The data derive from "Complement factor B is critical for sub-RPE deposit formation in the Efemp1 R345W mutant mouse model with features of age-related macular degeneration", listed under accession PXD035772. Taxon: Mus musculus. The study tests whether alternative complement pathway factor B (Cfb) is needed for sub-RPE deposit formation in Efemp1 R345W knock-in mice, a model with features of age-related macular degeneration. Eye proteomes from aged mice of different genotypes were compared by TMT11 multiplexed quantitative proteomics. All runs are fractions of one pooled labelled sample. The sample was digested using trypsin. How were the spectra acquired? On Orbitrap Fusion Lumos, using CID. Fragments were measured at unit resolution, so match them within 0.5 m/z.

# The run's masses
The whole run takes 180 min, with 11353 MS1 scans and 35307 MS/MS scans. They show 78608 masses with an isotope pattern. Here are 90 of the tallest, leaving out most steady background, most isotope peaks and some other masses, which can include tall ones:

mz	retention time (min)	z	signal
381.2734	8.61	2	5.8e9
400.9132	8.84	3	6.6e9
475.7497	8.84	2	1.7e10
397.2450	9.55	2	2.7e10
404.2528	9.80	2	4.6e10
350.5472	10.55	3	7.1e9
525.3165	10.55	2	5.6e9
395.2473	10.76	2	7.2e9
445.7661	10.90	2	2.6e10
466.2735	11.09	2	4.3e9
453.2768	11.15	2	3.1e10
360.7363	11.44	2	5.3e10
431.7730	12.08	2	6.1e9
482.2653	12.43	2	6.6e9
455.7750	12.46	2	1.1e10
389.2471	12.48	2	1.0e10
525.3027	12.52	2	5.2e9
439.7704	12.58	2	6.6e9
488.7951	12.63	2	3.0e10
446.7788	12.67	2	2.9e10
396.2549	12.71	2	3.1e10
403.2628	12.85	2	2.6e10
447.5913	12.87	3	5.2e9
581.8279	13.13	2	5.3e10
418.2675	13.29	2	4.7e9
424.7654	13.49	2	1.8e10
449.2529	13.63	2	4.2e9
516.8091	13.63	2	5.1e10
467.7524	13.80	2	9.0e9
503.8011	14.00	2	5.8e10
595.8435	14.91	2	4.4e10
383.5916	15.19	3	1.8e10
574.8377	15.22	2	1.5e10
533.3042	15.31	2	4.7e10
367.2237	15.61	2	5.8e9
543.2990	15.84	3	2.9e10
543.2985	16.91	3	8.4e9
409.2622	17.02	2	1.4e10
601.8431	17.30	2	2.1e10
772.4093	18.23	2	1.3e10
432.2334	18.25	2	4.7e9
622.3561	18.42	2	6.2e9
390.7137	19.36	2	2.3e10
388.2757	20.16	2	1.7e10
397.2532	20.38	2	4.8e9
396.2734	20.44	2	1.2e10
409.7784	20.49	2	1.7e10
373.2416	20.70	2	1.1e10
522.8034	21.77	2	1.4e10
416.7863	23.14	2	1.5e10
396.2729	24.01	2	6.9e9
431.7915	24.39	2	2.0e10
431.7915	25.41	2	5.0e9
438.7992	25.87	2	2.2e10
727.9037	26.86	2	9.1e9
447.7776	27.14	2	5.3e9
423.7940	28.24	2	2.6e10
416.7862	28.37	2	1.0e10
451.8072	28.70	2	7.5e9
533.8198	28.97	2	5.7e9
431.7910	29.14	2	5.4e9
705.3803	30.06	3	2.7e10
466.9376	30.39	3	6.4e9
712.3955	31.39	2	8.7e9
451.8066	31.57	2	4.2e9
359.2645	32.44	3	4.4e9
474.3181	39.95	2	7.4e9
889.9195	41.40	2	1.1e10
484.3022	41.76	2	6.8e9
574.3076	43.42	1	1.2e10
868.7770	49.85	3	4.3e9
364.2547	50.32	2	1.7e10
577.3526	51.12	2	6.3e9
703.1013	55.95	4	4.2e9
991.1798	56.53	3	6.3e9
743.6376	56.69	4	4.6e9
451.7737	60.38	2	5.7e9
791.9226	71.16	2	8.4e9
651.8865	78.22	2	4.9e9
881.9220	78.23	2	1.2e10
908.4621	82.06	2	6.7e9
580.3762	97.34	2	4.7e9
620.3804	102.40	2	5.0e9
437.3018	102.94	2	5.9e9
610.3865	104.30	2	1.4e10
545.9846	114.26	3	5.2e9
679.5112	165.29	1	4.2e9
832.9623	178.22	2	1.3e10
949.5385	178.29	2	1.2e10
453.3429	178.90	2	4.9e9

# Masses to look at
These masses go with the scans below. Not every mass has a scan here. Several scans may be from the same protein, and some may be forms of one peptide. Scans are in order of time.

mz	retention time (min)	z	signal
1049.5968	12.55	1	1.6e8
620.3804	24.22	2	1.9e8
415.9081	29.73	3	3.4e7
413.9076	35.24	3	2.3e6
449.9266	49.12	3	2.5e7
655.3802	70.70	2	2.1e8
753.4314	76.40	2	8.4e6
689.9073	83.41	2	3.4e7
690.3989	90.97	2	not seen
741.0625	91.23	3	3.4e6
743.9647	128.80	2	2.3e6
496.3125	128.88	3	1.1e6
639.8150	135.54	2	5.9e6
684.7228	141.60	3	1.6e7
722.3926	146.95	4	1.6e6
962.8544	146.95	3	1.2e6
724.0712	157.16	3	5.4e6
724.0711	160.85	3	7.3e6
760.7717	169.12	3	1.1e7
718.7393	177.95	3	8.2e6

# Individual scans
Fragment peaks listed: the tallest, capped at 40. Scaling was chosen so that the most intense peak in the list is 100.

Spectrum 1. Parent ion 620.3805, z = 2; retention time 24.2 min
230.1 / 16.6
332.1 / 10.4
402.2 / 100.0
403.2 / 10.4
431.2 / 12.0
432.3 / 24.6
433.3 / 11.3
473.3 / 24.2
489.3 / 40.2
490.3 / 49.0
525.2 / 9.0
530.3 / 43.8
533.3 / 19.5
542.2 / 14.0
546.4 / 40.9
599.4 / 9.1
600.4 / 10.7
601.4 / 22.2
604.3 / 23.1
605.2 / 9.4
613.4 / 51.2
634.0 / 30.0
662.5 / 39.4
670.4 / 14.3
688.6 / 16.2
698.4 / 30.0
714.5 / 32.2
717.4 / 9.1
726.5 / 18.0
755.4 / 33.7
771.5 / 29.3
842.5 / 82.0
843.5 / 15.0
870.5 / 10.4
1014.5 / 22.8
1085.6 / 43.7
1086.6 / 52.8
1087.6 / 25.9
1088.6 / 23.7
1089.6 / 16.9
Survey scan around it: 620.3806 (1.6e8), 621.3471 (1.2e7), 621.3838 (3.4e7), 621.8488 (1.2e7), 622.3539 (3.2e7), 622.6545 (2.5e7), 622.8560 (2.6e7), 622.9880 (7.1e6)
Matched peaks: no ion series assigned
Peptide: no peptide assigned

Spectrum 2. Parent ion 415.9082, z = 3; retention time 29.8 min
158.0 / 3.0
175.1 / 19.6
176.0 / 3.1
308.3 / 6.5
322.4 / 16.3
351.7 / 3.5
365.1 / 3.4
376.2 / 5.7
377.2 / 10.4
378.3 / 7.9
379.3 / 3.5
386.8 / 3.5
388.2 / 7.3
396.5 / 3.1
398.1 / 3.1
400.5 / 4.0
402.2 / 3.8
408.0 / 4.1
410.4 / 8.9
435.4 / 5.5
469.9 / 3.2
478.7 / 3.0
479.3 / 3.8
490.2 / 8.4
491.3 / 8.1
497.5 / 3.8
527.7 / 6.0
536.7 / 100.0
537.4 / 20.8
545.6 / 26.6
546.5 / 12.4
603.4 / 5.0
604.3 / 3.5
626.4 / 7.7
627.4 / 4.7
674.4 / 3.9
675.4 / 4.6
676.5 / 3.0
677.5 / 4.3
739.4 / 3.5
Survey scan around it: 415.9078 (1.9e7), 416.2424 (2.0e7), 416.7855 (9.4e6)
Matched peaks: [(175.1, "y1"), (377.2, "y3"), (490.2, "y4"), (603.4, "y5"), (322.4, "b4(2+)"), (435.4, "b6(2+)"), (536.7, "b8(2+)")]
Peptide: [TMT6plex]-RAGEILSDR (confidence 0.98)
From: Nebulin (Neb, A0A571BF58)

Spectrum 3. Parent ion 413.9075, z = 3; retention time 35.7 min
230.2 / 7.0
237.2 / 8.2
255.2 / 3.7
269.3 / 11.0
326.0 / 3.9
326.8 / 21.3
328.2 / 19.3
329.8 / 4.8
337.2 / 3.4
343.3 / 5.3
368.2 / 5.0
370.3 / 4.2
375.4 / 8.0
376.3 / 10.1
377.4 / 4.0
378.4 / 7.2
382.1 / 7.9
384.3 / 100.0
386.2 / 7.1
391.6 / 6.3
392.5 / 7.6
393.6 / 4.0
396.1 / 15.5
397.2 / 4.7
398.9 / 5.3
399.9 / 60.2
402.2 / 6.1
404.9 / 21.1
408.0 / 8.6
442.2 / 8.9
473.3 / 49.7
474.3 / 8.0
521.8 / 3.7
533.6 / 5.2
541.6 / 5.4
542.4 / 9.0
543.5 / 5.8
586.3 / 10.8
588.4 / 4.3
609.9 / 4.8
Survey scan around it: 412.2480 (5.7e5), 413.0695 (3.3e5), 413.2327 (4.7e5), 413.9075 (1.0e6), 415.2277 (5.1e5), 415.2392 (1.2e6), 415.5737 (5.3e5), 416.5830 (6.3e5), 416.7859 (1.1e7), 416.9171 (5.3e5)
Matched peaks: [(376.3, "y1"), (473.3, "y2"), (237.2, "y2(2+)"), (588.4, "y3"), (269.3, "b3(2+)"), (326.8, "b4(2+)"), (384.3, "b5(2+)"), (408.0, "parent-H2O(3+)"), (474.3, "y2 M+1")]
Peptide: [TMT6plex]-GIHDDPK[TMT6plex] (confidence 0.95)
From: Nebulin (Neb, A0A571BF58)

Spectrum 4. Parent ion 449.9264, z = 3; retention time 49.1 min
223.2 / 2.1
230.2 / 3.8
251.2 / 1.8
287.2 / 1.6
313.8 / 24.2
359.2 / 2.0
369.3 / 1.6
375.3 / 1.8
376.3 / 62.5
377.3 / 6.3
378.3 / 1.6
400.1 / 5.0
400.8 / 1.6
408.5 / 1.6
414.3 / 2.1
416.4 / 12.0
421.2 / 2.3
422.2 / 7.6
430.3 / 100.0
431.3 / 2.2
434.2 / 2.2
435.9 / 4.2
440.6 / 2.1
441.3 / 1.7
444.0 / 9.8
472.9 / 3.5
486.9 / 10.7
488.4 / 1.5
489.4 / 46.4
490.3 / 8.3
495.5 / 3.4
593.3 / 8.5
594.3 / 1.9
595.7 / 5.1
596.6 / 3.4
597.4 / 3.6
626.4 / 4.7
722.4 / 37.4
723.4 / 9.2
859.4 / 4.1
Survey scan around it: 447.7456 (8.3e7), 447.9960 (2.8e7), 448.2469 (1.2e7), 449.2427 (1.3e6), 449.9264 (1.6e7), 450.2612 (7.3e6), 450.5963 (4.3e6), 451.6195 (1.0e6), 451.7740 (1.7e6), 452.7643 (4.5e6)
Matched peaks: [(376.3, "y1"), (489.4, "y2"), (626.4, "y3"), (313.8, "y3(2+)"), (495.5, "y6(2+)"), (359.2, "b1"), (593.3, "b3"), (722.4, "b4"), (859.4, "b5"), (486.9, "b6(2+)"), (430.3, "b2 or b5(2+)"), (444.0, "parent-H2O(3+)"), (377.3, "y1 M+1"), (490.3, "y2 M+1"), (594.3, "b3 M+1"), (723.4, "b4 M+1")]
Peptide: [TMT6plex]-EAYEHIK[TMT6plex] (confidence 0.99)
From: Nebulin (Neb, A0A571BF58)

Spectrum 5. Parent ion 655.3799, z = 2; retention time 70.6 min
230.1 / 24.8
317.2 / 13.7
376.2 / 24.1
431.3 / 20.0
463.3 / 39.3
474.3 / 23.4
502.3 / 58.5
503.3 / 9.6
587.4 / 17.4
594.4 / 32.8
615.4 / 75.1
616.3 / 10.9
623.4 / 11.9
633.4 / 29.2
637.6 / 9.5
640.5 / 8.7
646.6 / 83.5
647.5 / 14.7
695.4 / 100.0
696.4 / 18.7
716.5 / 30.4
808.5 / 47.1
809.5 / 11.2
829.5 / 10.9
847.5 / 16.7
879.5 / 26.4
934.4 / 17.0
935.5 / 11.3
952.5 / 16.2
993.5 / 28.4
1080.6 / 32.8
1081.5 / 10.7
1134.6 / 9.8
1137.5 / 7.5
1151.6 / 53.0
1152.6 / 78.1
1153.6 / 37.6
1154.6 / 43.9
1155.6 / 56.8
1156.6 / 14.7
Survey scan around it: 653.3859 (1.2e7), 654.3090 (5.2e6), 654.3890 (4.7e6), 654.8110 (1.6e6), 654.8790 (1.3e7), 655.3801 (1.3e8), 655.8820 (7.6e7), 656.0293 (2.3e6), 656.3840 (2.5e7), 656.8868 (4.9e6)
Matched peaks: [(376.2, "y1"), (463.3, "y2"), (594.4, "y3"), (695.4, "y4"), (808.5, "y5"), (879.5, "y6"), (993.5, "y7"), (317.2, "b1"), (431.3, "b2"), (502.3, "b3"), (615.4, "b4"), (716.5, "b5"), (847.5, "b6"), (934.4, "b7"), (829.5, "b6-H2O"), (474.3, "a3"), (587.4, "a4"), (646.6, "parent-H2O(2+)"), (503.3, "b3 M+1"), (616.3, "b4 M+1"), (696.4, "y4 M+1"), (809.5, "y5 M+1"), (935.5, "b7 M+1")]
Peptide: [TMT6plex]-SNAITMSK[TMT6plex] (confidence 0.99)
From: Nebulin (Neb, A0A571BF58)

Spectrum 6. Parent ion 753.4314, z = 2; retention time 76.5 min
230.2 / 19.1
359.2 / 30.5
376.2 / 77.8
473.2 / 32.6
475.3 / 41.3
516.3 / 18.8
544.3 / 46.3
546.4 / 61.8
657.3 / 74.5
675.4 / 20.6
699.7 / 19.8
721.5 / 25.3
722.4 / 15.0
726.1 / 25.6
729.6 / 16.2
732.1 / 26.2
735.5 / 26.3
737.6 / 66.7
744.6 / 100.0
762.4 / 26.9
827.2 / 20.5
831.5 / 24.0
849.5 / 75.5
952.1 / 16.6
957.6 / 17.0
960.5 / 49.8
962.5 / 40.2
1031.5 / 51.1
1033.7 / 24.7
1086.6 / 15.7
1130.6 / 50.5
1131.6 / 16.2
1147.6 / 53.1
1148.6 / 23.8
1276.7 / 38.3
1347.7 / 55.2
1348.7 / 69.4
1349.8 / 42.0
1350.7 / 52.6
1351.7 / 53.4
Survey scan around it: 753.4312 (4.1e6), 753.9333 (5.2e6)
Matched peaks: [(376.2, "y1"), (475.3, "y2"), (546.4, "y3"), (675.4, "y4"), (762.4, "y5"), (849.5, "y6"), (962.5, "y7"), (1033.7, "y8"), (1147.6, "y9"), (359.2, "b1"), (473.2, "b2"), (544.3, "b3"), (657.3, "b4"), (831.5, "b6"), (960.5, "b7"), (1031.5, "b8"), (1130.6, "b9"), (516.3, "a3"), (744.6, "parent-H2O(2+)"), (1131.6, "b9 M+1"), (1148.6, "y9 M+1")]
Peptide: [TMT6plex]-ENALSSEAVK[TMT6plex] (confidence 0.99)
From: Beta-gamma crystallin domain containing 3 (Crybg3, A0A338P6N4)

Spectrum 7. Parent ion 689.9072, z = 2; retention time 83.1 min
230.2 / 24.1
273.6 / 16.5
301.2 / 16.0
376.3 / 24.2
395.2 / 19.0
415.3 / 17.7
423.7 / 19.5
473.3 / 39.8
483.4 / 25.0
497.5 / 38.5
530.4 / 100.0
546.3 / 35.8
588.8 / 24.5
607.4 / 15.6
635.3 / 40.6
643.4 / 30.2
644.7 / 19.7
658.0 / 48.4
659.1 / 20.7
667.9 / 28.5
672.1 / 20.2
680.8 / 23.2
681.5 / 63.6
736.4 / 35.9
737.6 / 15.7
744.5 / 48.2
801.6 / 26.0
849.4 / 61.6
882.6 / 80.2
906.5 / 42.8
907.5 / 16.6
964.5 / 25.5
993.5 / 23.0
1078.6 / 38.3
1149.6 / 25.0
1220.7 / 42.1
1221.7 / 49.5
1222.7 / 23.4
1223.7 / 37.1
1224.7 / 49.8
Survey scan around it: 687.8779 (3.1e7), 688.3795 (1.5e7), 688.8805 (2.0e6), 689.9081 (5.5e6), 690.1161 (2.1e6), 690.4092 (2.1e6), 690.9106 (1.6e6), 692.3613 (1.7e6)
Matched peaks: [(376.3, "y1"), (473.3, "y2"), (530.4, "y3"), (643.4, "y4"), (744.5, "y5"), (907.5, "y6"), (964.5, "y7"), (1078.6, "y8"), (301.2, "b1"), (415.3, "b2"), (635.3, "b4"), (736.4, "b5"), (849.4, "b6"), (906.5, "b7"), (607.4, "a4"), (680.8, "parent-H2O(2+)")]
Peptide: [TMT6plex]-ANGYTLGPK[TMT6plex] (confidence 0.99)
From: Nebulin (Neb, A0A571BF58)

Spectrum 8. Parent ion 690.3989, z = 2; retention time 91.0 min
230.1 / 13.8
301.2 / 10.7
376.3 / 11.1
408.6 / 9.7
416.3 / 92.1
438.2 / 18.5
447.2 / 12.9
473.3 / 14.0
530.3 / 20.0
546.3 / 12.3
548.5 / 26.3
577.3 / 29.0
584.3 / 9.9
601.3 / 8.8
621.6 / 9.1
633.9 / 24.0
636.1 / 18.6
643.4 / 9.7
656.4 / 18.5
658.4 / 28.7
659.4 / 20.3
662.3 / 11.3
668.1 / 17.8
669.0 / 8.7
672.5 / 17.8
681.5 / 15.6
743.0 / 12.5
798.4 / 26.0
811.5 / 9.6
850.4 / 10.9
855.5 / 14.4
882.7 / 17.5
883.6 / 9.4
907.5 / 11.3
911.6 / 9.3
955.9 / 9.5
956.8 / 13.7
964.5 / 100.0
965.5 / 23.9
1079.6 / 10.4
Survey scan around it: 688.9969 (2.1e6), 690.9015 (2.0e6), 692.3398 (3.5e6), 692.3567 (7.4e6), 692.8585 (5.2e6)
Compared with scan 7, this peptide measures about 0.98 Da heavier. Shared peaks include scan 7's b1, y1, y3, y4 and y7.
Matched peaks: [(376.3, "y1"), (530.3, "y3"), (643.4, "y4"), (964.5, "y7"), (1079.6, "y8"), (301.2, "b1"), (416.3, "b2"), (850.4, "b6"), (473.3, "y2 or b3"), (907.5, "y6 or b7"), (681.5, "parent-H2O(2+)"), (965.5, "y7 M+1")]
Peptide: [TMT6plex]-AN[Deamidated]GYTLGPK[TMT6plex] (confidence 0.98)
From: Nebulin (Neb, A0A571BF58)

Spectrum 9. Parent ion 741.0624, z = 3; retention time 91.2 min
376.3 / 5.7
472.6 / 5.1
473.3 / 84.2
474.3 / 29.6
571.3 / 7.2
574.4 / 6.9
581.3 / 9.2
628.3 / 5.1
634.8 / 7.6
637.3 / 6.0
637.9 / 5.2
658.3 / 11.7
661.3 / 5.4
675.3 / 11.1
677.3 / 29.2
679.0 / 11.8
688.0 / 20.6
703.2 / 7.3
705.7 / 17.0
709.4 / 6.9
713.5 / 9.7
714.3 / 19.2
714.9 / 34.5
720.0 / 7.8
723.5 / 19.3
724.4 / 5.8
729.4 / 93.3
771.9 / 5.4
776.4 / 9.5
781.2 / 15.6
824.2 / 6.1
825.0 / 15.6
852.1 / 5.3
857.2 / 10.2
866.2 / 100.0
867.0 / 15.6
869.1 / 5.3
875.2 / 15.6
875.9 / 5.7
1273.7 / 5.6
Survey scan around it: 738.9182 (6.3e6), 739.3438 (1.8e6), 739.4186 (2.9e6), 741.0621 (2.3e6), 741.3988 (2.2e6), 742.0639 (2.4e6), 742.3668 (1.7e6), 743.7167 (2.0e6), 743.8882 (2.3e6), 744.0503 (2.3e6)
Matched peaks: [(376.3, "y1"), (473.3, "y2"), (574.4, "y3"), (661.3, "y4"), (776.4, "y5"), (703.2, "y11(2+)"), (571.3, "b4"), (628.3, "b5"), (581.3, "b10(2+)"), (1273.7, "b11"), (637.3, "b11(2+)"), (688.0, "b12(2+)"), (723.5, "b13(2+)"), (781.2, "b14(2+)"), (824.2, "b15(2+)"), (875.2, "b16(2+)"), (679.0, "b12-H2O(2+)"), (714.3, "b13-H2O(2+)"), (771.9, "b14-H2O(2+)"), (866.2, "b16-H2O(2+)"), (474.3, "y2 M+1")]
Peptide: [TMT6plex]-NAGVGSTTNELTADSTPK[TMT6plex] (confidence 0.99)
From: NEDD4-binding protein 1 (N4bp1, Q6A037)

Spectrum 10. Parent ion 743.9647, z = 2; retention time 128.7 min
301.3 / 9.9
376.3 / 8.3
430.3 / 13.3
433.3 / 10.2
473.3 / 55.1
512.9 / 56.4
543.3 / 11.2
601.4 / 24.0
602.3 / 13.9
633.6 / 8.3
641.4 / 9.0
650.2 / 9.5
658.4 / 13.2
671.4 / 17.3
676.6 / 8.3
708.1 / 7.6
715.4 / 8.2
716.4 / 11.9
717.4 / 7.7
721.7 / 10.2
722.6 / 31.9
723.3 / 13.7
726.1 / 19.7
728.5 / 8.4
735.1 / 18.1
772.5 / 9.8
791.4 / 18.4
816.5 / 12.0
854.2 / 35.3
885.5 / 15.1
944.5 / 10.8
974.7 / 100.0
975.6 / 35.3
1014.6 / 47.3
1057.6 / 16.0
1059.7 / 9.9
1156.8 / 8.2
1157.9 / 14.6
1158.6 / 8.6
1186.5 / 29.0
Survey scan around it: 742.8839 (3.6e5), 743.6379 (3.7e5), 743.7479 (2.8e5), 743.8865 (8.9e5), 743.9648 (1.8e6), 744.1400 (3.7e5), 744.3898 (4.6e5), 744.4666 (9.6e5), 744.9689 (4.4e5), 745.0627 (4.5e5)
Matched peaks: [(376.3, "y1"), (473.3, "y2"), (602.3, "y3"), (715.4, "y4"), (816.5, "y5"), (944.5, "y6"), (1057.6, "y7"), (1156.8, "y8"), (430.3, "b2"), (543.3, "b3"), (671.4, "b4"), (772.5, "b5"), (885.5, "b6"), (1014.6, "b7"), (735.1, "parent-H2O(2+)")]
Peptide: [TMT6plex]-TVIQTLEPK[TMT6plex] (confidence 0.99)
From: Protein Hook homolog 2 (Hook2, Q7TMK6)

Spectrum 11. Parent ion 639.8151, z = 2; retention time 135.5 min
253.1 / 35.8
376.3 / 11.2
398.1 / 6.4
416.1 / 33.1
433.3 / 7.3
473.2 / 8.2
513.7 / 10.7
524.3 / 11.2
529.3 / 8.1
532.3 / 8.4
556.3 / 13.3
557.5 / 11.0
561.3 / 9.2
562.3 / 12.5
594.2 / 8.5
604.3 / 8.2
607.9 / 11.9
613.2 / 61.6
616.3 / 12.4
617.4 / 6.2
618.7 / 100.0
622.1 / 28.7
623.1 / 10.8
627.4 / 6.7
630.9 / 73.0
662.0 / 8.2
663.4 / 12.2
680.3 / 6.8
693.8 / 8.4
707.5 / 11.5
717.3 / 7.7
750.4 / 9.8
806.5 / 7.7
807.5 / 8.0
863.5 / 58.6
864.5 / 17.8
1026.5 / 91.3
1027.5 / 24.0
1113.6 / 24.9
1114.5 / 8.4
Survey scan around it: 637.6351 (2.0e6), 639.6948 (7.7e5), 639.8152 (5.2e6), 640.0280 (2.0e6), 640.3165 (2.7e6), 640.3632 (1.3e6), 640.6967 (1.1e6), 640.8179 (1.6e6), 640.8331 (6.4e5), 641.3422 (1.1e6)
Matched peaks: [(253.1, "y2"), (416.1, "y3"), (529.3, "y4"), (616.3, "y5"), (717.3, "y6"), (562.3, "b3"), (663.4, "b4"), (750.4, "b5"), (863.5, "b6"), (1026.5, "b7"), (1113.6, "b8"), (398.1, "y3-H2O"), (473.2, "b2-H2O"), (630.9, "parent-H2O(2+)"), (617.4, "y5 M+1"), (864.5, "b6 M+1"), (1027.5, "b7 M+1"), (1114.5, "b8 M+1")]
Peptide: [TMT6plex]-NFATSLYSM[Oxidation] (confidence 0.99)
From: Annexin A5 (Anxa5, P48036)

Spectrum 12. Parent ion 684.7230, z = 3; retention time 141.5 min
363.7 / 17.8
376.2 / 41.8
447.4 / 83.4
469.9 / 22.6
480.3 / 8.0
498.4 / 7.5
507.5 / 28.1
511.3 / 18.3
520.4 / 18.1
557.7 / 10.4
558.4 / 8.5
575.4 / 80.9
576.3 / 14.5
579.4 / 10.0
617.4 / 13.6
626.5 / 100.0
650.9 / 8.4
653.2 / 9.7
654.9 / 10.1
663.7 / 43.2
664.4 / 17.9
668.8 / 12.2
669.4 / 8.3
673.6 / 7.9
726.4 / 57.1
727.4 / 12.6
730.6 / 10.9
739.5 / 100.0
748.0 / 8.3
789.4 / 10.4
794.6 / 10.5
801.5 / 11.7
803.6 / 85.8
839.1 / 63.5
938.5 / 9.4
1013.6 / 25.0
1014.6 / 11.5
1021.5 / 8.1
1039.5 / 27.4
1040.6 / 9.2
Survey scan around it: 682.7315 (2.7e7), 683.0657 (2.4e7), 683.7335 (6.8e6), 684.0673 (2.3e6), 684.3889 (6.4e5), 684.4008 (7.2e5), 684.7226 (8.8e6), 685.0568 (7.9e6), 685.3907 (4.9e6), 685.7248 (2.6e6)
Matched peaks: [(376.2, "y1"), (447.4, "y2"), (575.4, "y3"), (801.5, "y5"), (1013.6, "y7"), (507.5, "y7(2+)"), (663.7, "y10(2+)"), (480.3, "b2"), (579.4, "b3"), (726.4, "b4"), (363.7, "b4(2+)"), (938.5, "b6"), (469.9, "b6(2+)"), (1039.5, "b7"), (520.4, "b7(2+)"), (626.5, "b9(2+)"), (739.5, "b11(2+)"), (803.6, "b12(2+)"), (839.1, "b13(2+)"), (498.4, "y7-H2O(2+)"), (654.9, "y10-H2O(2+)"), (1021.5, "b7-H2O"), (511.3, "b7-H2O(2+)"), (617.4, "b9-H2O(2+)"), (730.6, "b11-H2O(2+)"), (794.6, "b12-H2O(2+)"), (576.3, "y3 M+1"), (727.4, "b4 M+1"), (1014.6, "y7 M+1"), (1040.6, "b7 M+1")]
Peptide: [TMT6plex]-IHVM[Oxidation]PDTPDILQAK[TMT6plex] (confidence 0.99)
From: Nebulin (Neb, A0A571BF58)

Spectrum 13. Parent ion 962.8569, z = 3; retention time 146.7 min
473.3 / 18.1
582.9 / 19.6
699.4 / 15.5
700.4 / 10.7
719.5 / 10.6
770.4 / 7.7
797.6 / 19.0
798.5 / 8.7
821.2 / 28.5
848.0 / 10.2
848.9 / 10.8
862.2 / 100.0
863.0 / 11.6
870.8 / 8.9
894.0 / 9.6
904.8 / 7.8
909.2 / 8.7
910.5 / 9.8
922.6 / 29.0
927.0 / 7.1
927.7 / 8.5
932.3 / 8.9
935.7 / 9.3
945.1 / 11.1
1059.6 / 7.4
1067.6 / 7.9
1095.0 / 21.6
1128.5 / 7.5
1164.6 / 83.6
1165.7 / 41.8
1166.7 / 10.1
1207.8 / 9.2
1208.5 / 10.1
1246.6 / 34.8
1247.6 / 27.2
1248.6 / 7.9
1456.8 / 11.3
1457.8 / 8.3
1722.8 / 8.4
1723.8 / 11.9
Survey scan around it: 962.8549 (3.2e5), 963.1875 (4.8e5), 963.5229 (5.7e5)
Matched peaks: [(473.3, "y2"), (699.4, "y4"), (770.4, "y5"), (1067.6, "y8"), (1164.6, "y9"), (582.9, "y9(2+)"), (821.2, "y13(2+)"), (863.0, "y22(3+)"), (719.5, "b5"), (1246.6, "b10"), (1456.8, "b12"), (797.6, "b13(2+)"), (1722.8, "b14"), (862.2, "b14(2+)"), (910.5, "b15(2+)"), (1095.0, "b19(2+)"), (1207.8, "b21(2+)"), (927.0, "y15-NH3(2+)"), (1165.7, "y9 M+1"), (1247.6, "b10 M+1"), (1457.8, "b12 M+1")]
Peptide: [TMT6plex]-ADTTTPTTIDPIHEPPSLAPEPK[TMT6plex] (confidence 0.90)
From: Bromodomain-containing protein 4 (Brd4, Q9ESU6)

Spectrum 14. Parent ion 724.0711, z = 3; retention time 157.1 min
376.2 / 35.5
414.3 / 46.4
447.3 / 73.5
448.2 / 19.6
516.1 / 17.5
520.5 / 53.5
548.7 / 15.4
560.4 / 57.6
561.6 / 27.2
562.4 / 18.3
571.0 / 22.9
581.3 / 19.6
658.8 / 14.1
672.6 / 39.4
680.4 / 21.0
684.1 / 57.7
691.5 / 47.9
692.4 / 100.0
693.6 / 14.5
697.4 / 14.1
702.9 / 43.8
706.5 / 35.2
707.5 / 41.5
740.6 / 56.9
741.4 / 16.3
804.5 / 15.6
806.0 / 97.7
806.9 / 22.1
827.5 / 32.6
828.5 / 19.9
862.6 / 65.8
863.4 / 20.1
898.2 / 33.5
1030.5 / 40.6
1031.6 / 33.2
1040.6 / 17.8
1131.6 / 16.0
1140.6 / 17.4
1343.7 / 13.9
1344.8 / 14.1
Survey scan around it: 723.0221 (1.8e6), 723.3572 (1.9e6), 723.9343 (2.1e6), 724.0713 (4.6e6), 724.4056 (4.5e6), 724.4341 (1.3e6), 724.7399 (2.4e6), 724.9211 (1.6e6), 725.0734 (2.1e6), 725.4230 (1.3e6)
Matched peaks: [(376.2, "y1"), (447.3, "y2"), (560.4, "y3"), (691.5, "y4"), (804.5, "y5"), (1030.5, "y7"), (516.1, "y7(2+)"), (1131.6, "y8"), (1343.7, "y10"), (672.6, "y10(2+)"), (581.3, "b3"), (680.4, "b4"), (827.5, "b5"), (414.3, "b5(2+)"), (520.5, "b7(2+)"), (1140.6, "b8"), (571.0, "b8(2+)"), (684.1, "b10(2+)"), (740.6, "b11(2+)"), (806.0, "b12(2+)"), (862.6, "b13(2+)"), (898.2, "b14(2+)"), (448.2, "y2 M+1"), (828.5, "b5 M+1"), (1031.6, "y7 M+1"), (1344.8, "y10 M+1")]
Peptide: [TMT6plex]-TIHVM[Oxidation]PDTPEIMLAK[TMT6plex] (confidence 0.99)
From: Nebulin (Neb, A0A571BF58)

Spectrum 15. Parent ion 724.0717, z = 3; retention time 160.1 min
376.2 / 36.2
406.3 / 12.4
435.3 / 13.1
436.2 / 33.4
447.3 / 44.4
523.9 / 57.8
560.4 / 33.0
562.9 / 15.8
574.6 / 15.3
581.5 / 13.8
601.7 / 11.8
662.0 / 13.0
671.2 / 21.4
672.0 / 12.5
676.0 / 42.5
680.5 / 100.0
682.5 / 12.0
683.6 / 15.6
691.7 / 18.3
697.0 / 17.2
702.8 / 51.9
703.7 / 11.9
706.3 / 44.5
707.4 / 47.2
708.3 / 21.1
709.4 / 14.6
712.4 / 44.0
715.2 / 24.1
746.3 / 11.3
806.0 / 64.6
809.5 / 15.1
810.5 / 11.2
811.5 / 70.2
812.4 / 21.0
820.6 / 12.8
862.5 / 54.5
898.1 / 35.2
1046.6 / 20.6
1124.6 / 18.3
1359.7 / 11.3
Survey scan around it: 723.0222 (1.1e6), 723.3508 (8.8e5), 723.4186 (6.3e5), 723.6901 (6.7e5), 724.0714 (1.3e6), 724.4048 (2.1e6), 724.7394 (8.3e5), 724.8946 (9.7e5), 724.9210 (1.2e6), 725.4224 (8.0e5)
Same precursor as scan 14, but 3 min later. A modification may sit on another residue here, which would move the fragments between the two sites. The peaks in common include that scan's b3, b12(2+), b13(2+), b14(2+), y1, y2 and y3.
Matched peaks: [(376.2, "y1"), (447.3, "y2"), (560.4, "y3"), (707.4, "y4"), (820.6, "y5"), (1046.6, "y7"), (523.9, "y7(2+)"), (574.6, "y8(2+)"), (1359.7, "y10"), (746.3, "y11(2+)"), (581.5, "b3"), (811.5, "b5"), (406.3, "b5(2+)"), (1124.6, "b8"), (562.9, "b8(2+)"), (676.0, "b10(2+)"), (806.0, "b12(2+)"), (862.5, "b13(2+)"), (898.1, "b14(2+)"), (680.5, "y10(2+) or b4"), (708.3, "y4 M+1"), (812.4, "b5 M+1")]
Peptide: [TMT6plex]-TIHVMPDTPEIM[Oxidation]LAK[TMT6plex] (confidence 0.99)
From: Nebulin (Neb, A0A571BF58)

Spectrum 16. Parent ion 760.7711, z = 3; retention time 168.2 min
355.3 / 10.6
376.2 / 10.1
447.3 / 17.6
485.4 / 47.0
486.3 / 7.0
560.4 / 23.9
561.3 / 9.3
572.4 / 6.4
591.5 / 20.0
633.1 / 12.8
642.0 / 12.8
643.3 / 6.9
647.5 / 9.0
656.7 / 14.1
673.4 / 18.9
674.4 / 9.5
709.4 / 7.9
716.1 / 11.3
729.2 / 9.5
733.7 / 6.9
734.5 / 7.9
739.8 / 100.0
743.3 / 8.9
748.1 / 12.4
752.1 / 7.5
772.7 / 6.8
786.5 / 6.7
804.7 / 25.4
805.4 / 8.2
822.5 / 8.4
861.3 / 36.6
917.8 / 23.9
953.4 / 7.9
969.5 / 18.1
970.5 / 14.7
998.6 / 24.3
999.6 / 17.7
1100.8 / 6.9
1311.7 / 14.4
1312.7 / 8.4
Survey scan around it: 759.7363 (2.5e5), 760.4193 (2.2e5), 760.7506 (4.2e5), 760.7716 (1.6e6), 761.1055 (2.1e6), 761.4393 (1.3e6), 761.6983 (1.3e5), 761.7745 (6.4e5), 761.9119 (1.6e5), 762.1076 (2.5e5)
Matched peaks: [(376.2, "y1"), (447.3, "y2"), (560.4, "y3"), (673.4, "y4"), (998.6, "y7"), (1311.7, "y10"), (656.7, "y10(2+)"), (572.4, "b3"), (709.4, "b4"), (355.3, "b4(2+)"), (822.5, "b5"), (969.5, "b6"), (485.4, "b6(2+)"), (591.5, "b8(2+)"), (642.0, "b9(2+)"), (748.1, "b11(2+)"), (804.7, "b12(2+)"), (861.3, "b13(2+)"), (917.8, "b14(2+)"), (953.4, "b15(2+)"), (647.5, "y10-H2O(2+)"), (805.4, "b5-NH3"), (561.3, "y3 M+1"), (674.4, "y4 M+1"), (999.6, "y7 M+1"), (1312.7, "y10 M+1")]
Peptide: [TMT6plex]-TQIHIM[Oxidation]PDTPDIILAK[TMT6plex] (confidence 0.99)
From: Nebulin (Neb, A0A571BF58)

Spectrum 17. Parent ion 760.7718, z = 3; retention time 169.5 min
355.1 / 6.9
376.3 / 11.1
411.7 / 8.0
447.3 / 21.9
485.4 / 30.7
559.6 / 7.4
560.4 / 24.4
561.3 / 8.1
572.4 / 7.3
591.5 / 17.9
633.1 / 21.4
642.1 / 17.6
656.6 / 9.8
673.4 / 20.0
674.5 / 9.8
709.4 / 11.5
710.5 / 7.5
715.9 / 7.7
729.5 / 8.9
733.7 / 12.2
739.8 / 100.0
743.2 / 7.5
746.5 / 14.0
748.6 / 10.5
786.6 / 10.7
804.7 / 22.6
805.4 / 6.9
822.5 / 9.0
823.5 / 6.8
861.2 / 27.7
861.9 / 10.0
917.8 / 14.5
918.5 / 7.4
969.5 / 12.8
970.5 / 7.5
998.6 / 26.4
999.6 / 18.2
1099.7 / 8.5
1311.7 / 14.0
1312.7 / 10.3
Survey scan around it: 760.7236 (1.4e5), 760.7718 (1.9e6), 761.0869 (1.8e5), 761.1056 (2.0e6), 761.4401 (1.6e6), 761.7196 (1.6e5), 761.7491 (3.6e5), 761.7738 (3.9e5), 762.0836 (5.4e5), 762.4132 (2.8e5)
Same precursor as scan 16. Recurring here: scan 16's b14(2+), y1, y2, y3, y4, y7, y10 and y10(2+).
Matched peaks: [(376.3, "y1"), (447.3, "y2"), (560.4, "y3"), (673.4, "y4"), (998.6, "y7"), (1099.7, "y8"), (1311.7, "y10"), (656.6, "y10(2+)"), (572.4, "b3"), (709.4, "b4"), (355.1, "b4(2+)"), (822.5, "b5"), (411.7, "b5(2+)"), (969.5, "b6"), (485.4, "b6(2+)"), (591.5, "b8(2+)"), (642.1, "b9(2+)"), (804.7, "b12(2+)"), (861.2, "b13(2+)"), (917.8, "b14(2+)"), (739.8, "b11-NH3(2+)"), (786.6, "y5 or y12(2+)"), (561.3, "y3 M+1"), (674.5, "y4 M+1"), (970.5, "b6 M+1"), (999.6, "y7 M+1"), (1312.7, "y10 M+1")]
Peptide: [TMT6plex]-TQIHIM[Oxidation]PDTPDIILAK[TMT6plex] (confidence 0.99)
From: Nebulin (Neb, A0A571BF58)

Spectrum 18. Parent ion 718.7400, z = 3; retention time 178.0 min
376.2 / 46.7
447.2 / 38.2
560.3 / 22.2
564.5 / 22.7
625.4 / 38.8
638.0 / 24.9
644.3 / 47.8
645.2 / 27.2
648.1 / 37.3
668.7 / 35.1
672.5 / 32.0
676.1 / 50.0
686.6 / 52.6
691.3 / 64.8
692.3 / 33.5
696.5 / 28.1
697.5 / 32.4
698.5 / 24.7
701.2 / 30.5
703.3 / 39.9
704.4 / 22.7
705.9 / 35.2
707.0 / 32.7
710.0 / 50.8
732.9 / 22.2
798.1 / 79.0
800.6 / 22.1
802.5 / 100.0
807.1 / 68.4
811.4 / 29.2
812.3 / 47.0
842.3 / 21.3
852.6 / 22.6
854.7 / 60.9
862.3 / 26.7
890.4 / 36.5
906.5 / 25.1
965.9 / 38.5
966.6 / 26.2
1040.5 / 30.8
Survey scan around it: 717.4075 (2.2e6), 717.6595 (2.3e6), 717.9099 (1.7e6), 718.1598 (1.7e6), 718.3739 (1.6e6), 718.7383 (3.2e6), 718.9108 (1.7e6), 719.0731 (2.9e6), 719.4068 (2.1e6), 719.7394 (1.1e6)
Against scan 14, the neutral mass is about 15.99 Da lighter. Shared peaks include scan 14's y1, y2, y3, y4 and y10(2+). Shifted by that mass, divided by the ion's charge: scan 14's b5 to 811.4, b10(2+) to 676.1, b11(2+) to 732.9, b12(2+) to 798.1, b13(2+) to 854.7.
Matched peaks: [(376.2, "y1"), (447.2, "y2"), (560.3, "y3"), (691.3, "y4"), (672.5, "y10(2+)"), (811.4, "b5"), (676.1, "b10(2+)"), (732.9, "b11(2+)"), (798.1, "b12(2+)"), (854.7, "b13(2+)"), (890.4, "b14(2+) or b6-H2O"), (692.3, "y4 M+1")]
Peptide: [TMT6plex]-TIHVMPDTPEIMLAK[TMT6plex] (confidence 0.90)
From: Nebulin (Neb, A0A571BF58)

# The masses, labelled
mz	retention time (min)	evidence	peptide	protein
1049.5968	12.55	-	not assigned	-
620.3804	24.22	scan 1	not assigned	-
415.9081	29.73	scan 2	[TMT6plex]-RAGEILSDR	Neb
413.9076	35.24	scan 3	[TMT6plex]-GIHDDPK[TMT6plex]	Neb
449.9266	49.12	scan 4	[TMT6plex]-EAYEHIK[TMT6plex]	Neb
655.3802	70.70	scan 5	[TMT6plex]-SNAITMSK[TMT6plex]	Neb
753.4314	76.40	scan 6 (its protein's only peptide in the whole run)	[TMT6plex]-ENALSSEAVK[TMT6plex]	Crybg3 (rests on one peptide)
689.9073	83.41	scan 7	[TMT6plex]-ANGYTLGPK[TMT6plex]	Neb
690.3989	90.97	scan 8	[TMT6plex]-AN[Deamidated]GYTLGPK[TMT6plex]	Neb
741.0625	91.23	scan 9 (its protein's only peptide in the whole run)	[TMT6plex]-NAGVGSTTNELTADSTPK[TMT6plex]	N4bp1 (rests on one peptide)
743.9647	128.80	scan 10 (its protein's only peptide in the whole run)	[TMT6plex]-TVIQTLEPK[TMT6plex]	Hook2 (rests on one peptide)
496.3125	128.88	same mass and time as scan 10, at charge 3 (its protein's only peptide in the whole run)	[TMT6plex]-TVIQTLEPK[TMT6plex]	Hook2 (rests on one peptide)
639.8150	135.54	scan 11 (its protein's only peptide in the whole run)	[TMT6plex]-NFATSLYSM[Oxidation]	Anxa5 (rests on one peptide)
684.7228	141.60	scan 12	[TMT6plex]-IHVM[Oxidation]PDTPDILQAK[TMT6plex]	Neb
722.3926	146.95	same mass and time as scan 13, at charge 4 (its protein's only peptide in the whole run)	[TMT6plex]-ADTTTPTTIDPIHEPPSLAPEPK[TMT6plex]	Brd4 (rests on one peptide)
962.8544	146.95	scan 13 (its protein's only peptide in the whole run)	[TMT6plex]-ADTTTPTTIDPIHEPPSLAPEPK[TMT6plex]	Brd4 (rests on one peptide)
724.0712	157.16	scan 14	[TMT6plex]-TIHVM[Oxidation]PDTPEIMLAK[TMT6plex]	Neb
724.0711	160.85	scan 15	[TMT6plex]-TIHVMPDTPEIM[Oxidation]LAK[TMT6plex]	Neb
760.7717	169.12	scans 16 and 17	[TMT6plex]-TQIHIM[Oxidation]PDTPDIILAK[TMT6plex]	Neb
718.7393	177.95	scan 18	[TMT6plex]-TIHVMPDTPEIMLAK[TMT6plex]	Neb

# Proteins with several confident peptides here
- Scans 2, 3, 4, 5, 7, 8, 12, 14, 15, 16, 17 and 18: 8 peptides of Nebulin (Neb, A0A571BF58). These scans cover residues 2243-2256, 2484-2499, 2805-2811, 3700-3714, 3890-3898, 3923-3930 and 5711-5726 of its 7523 residues.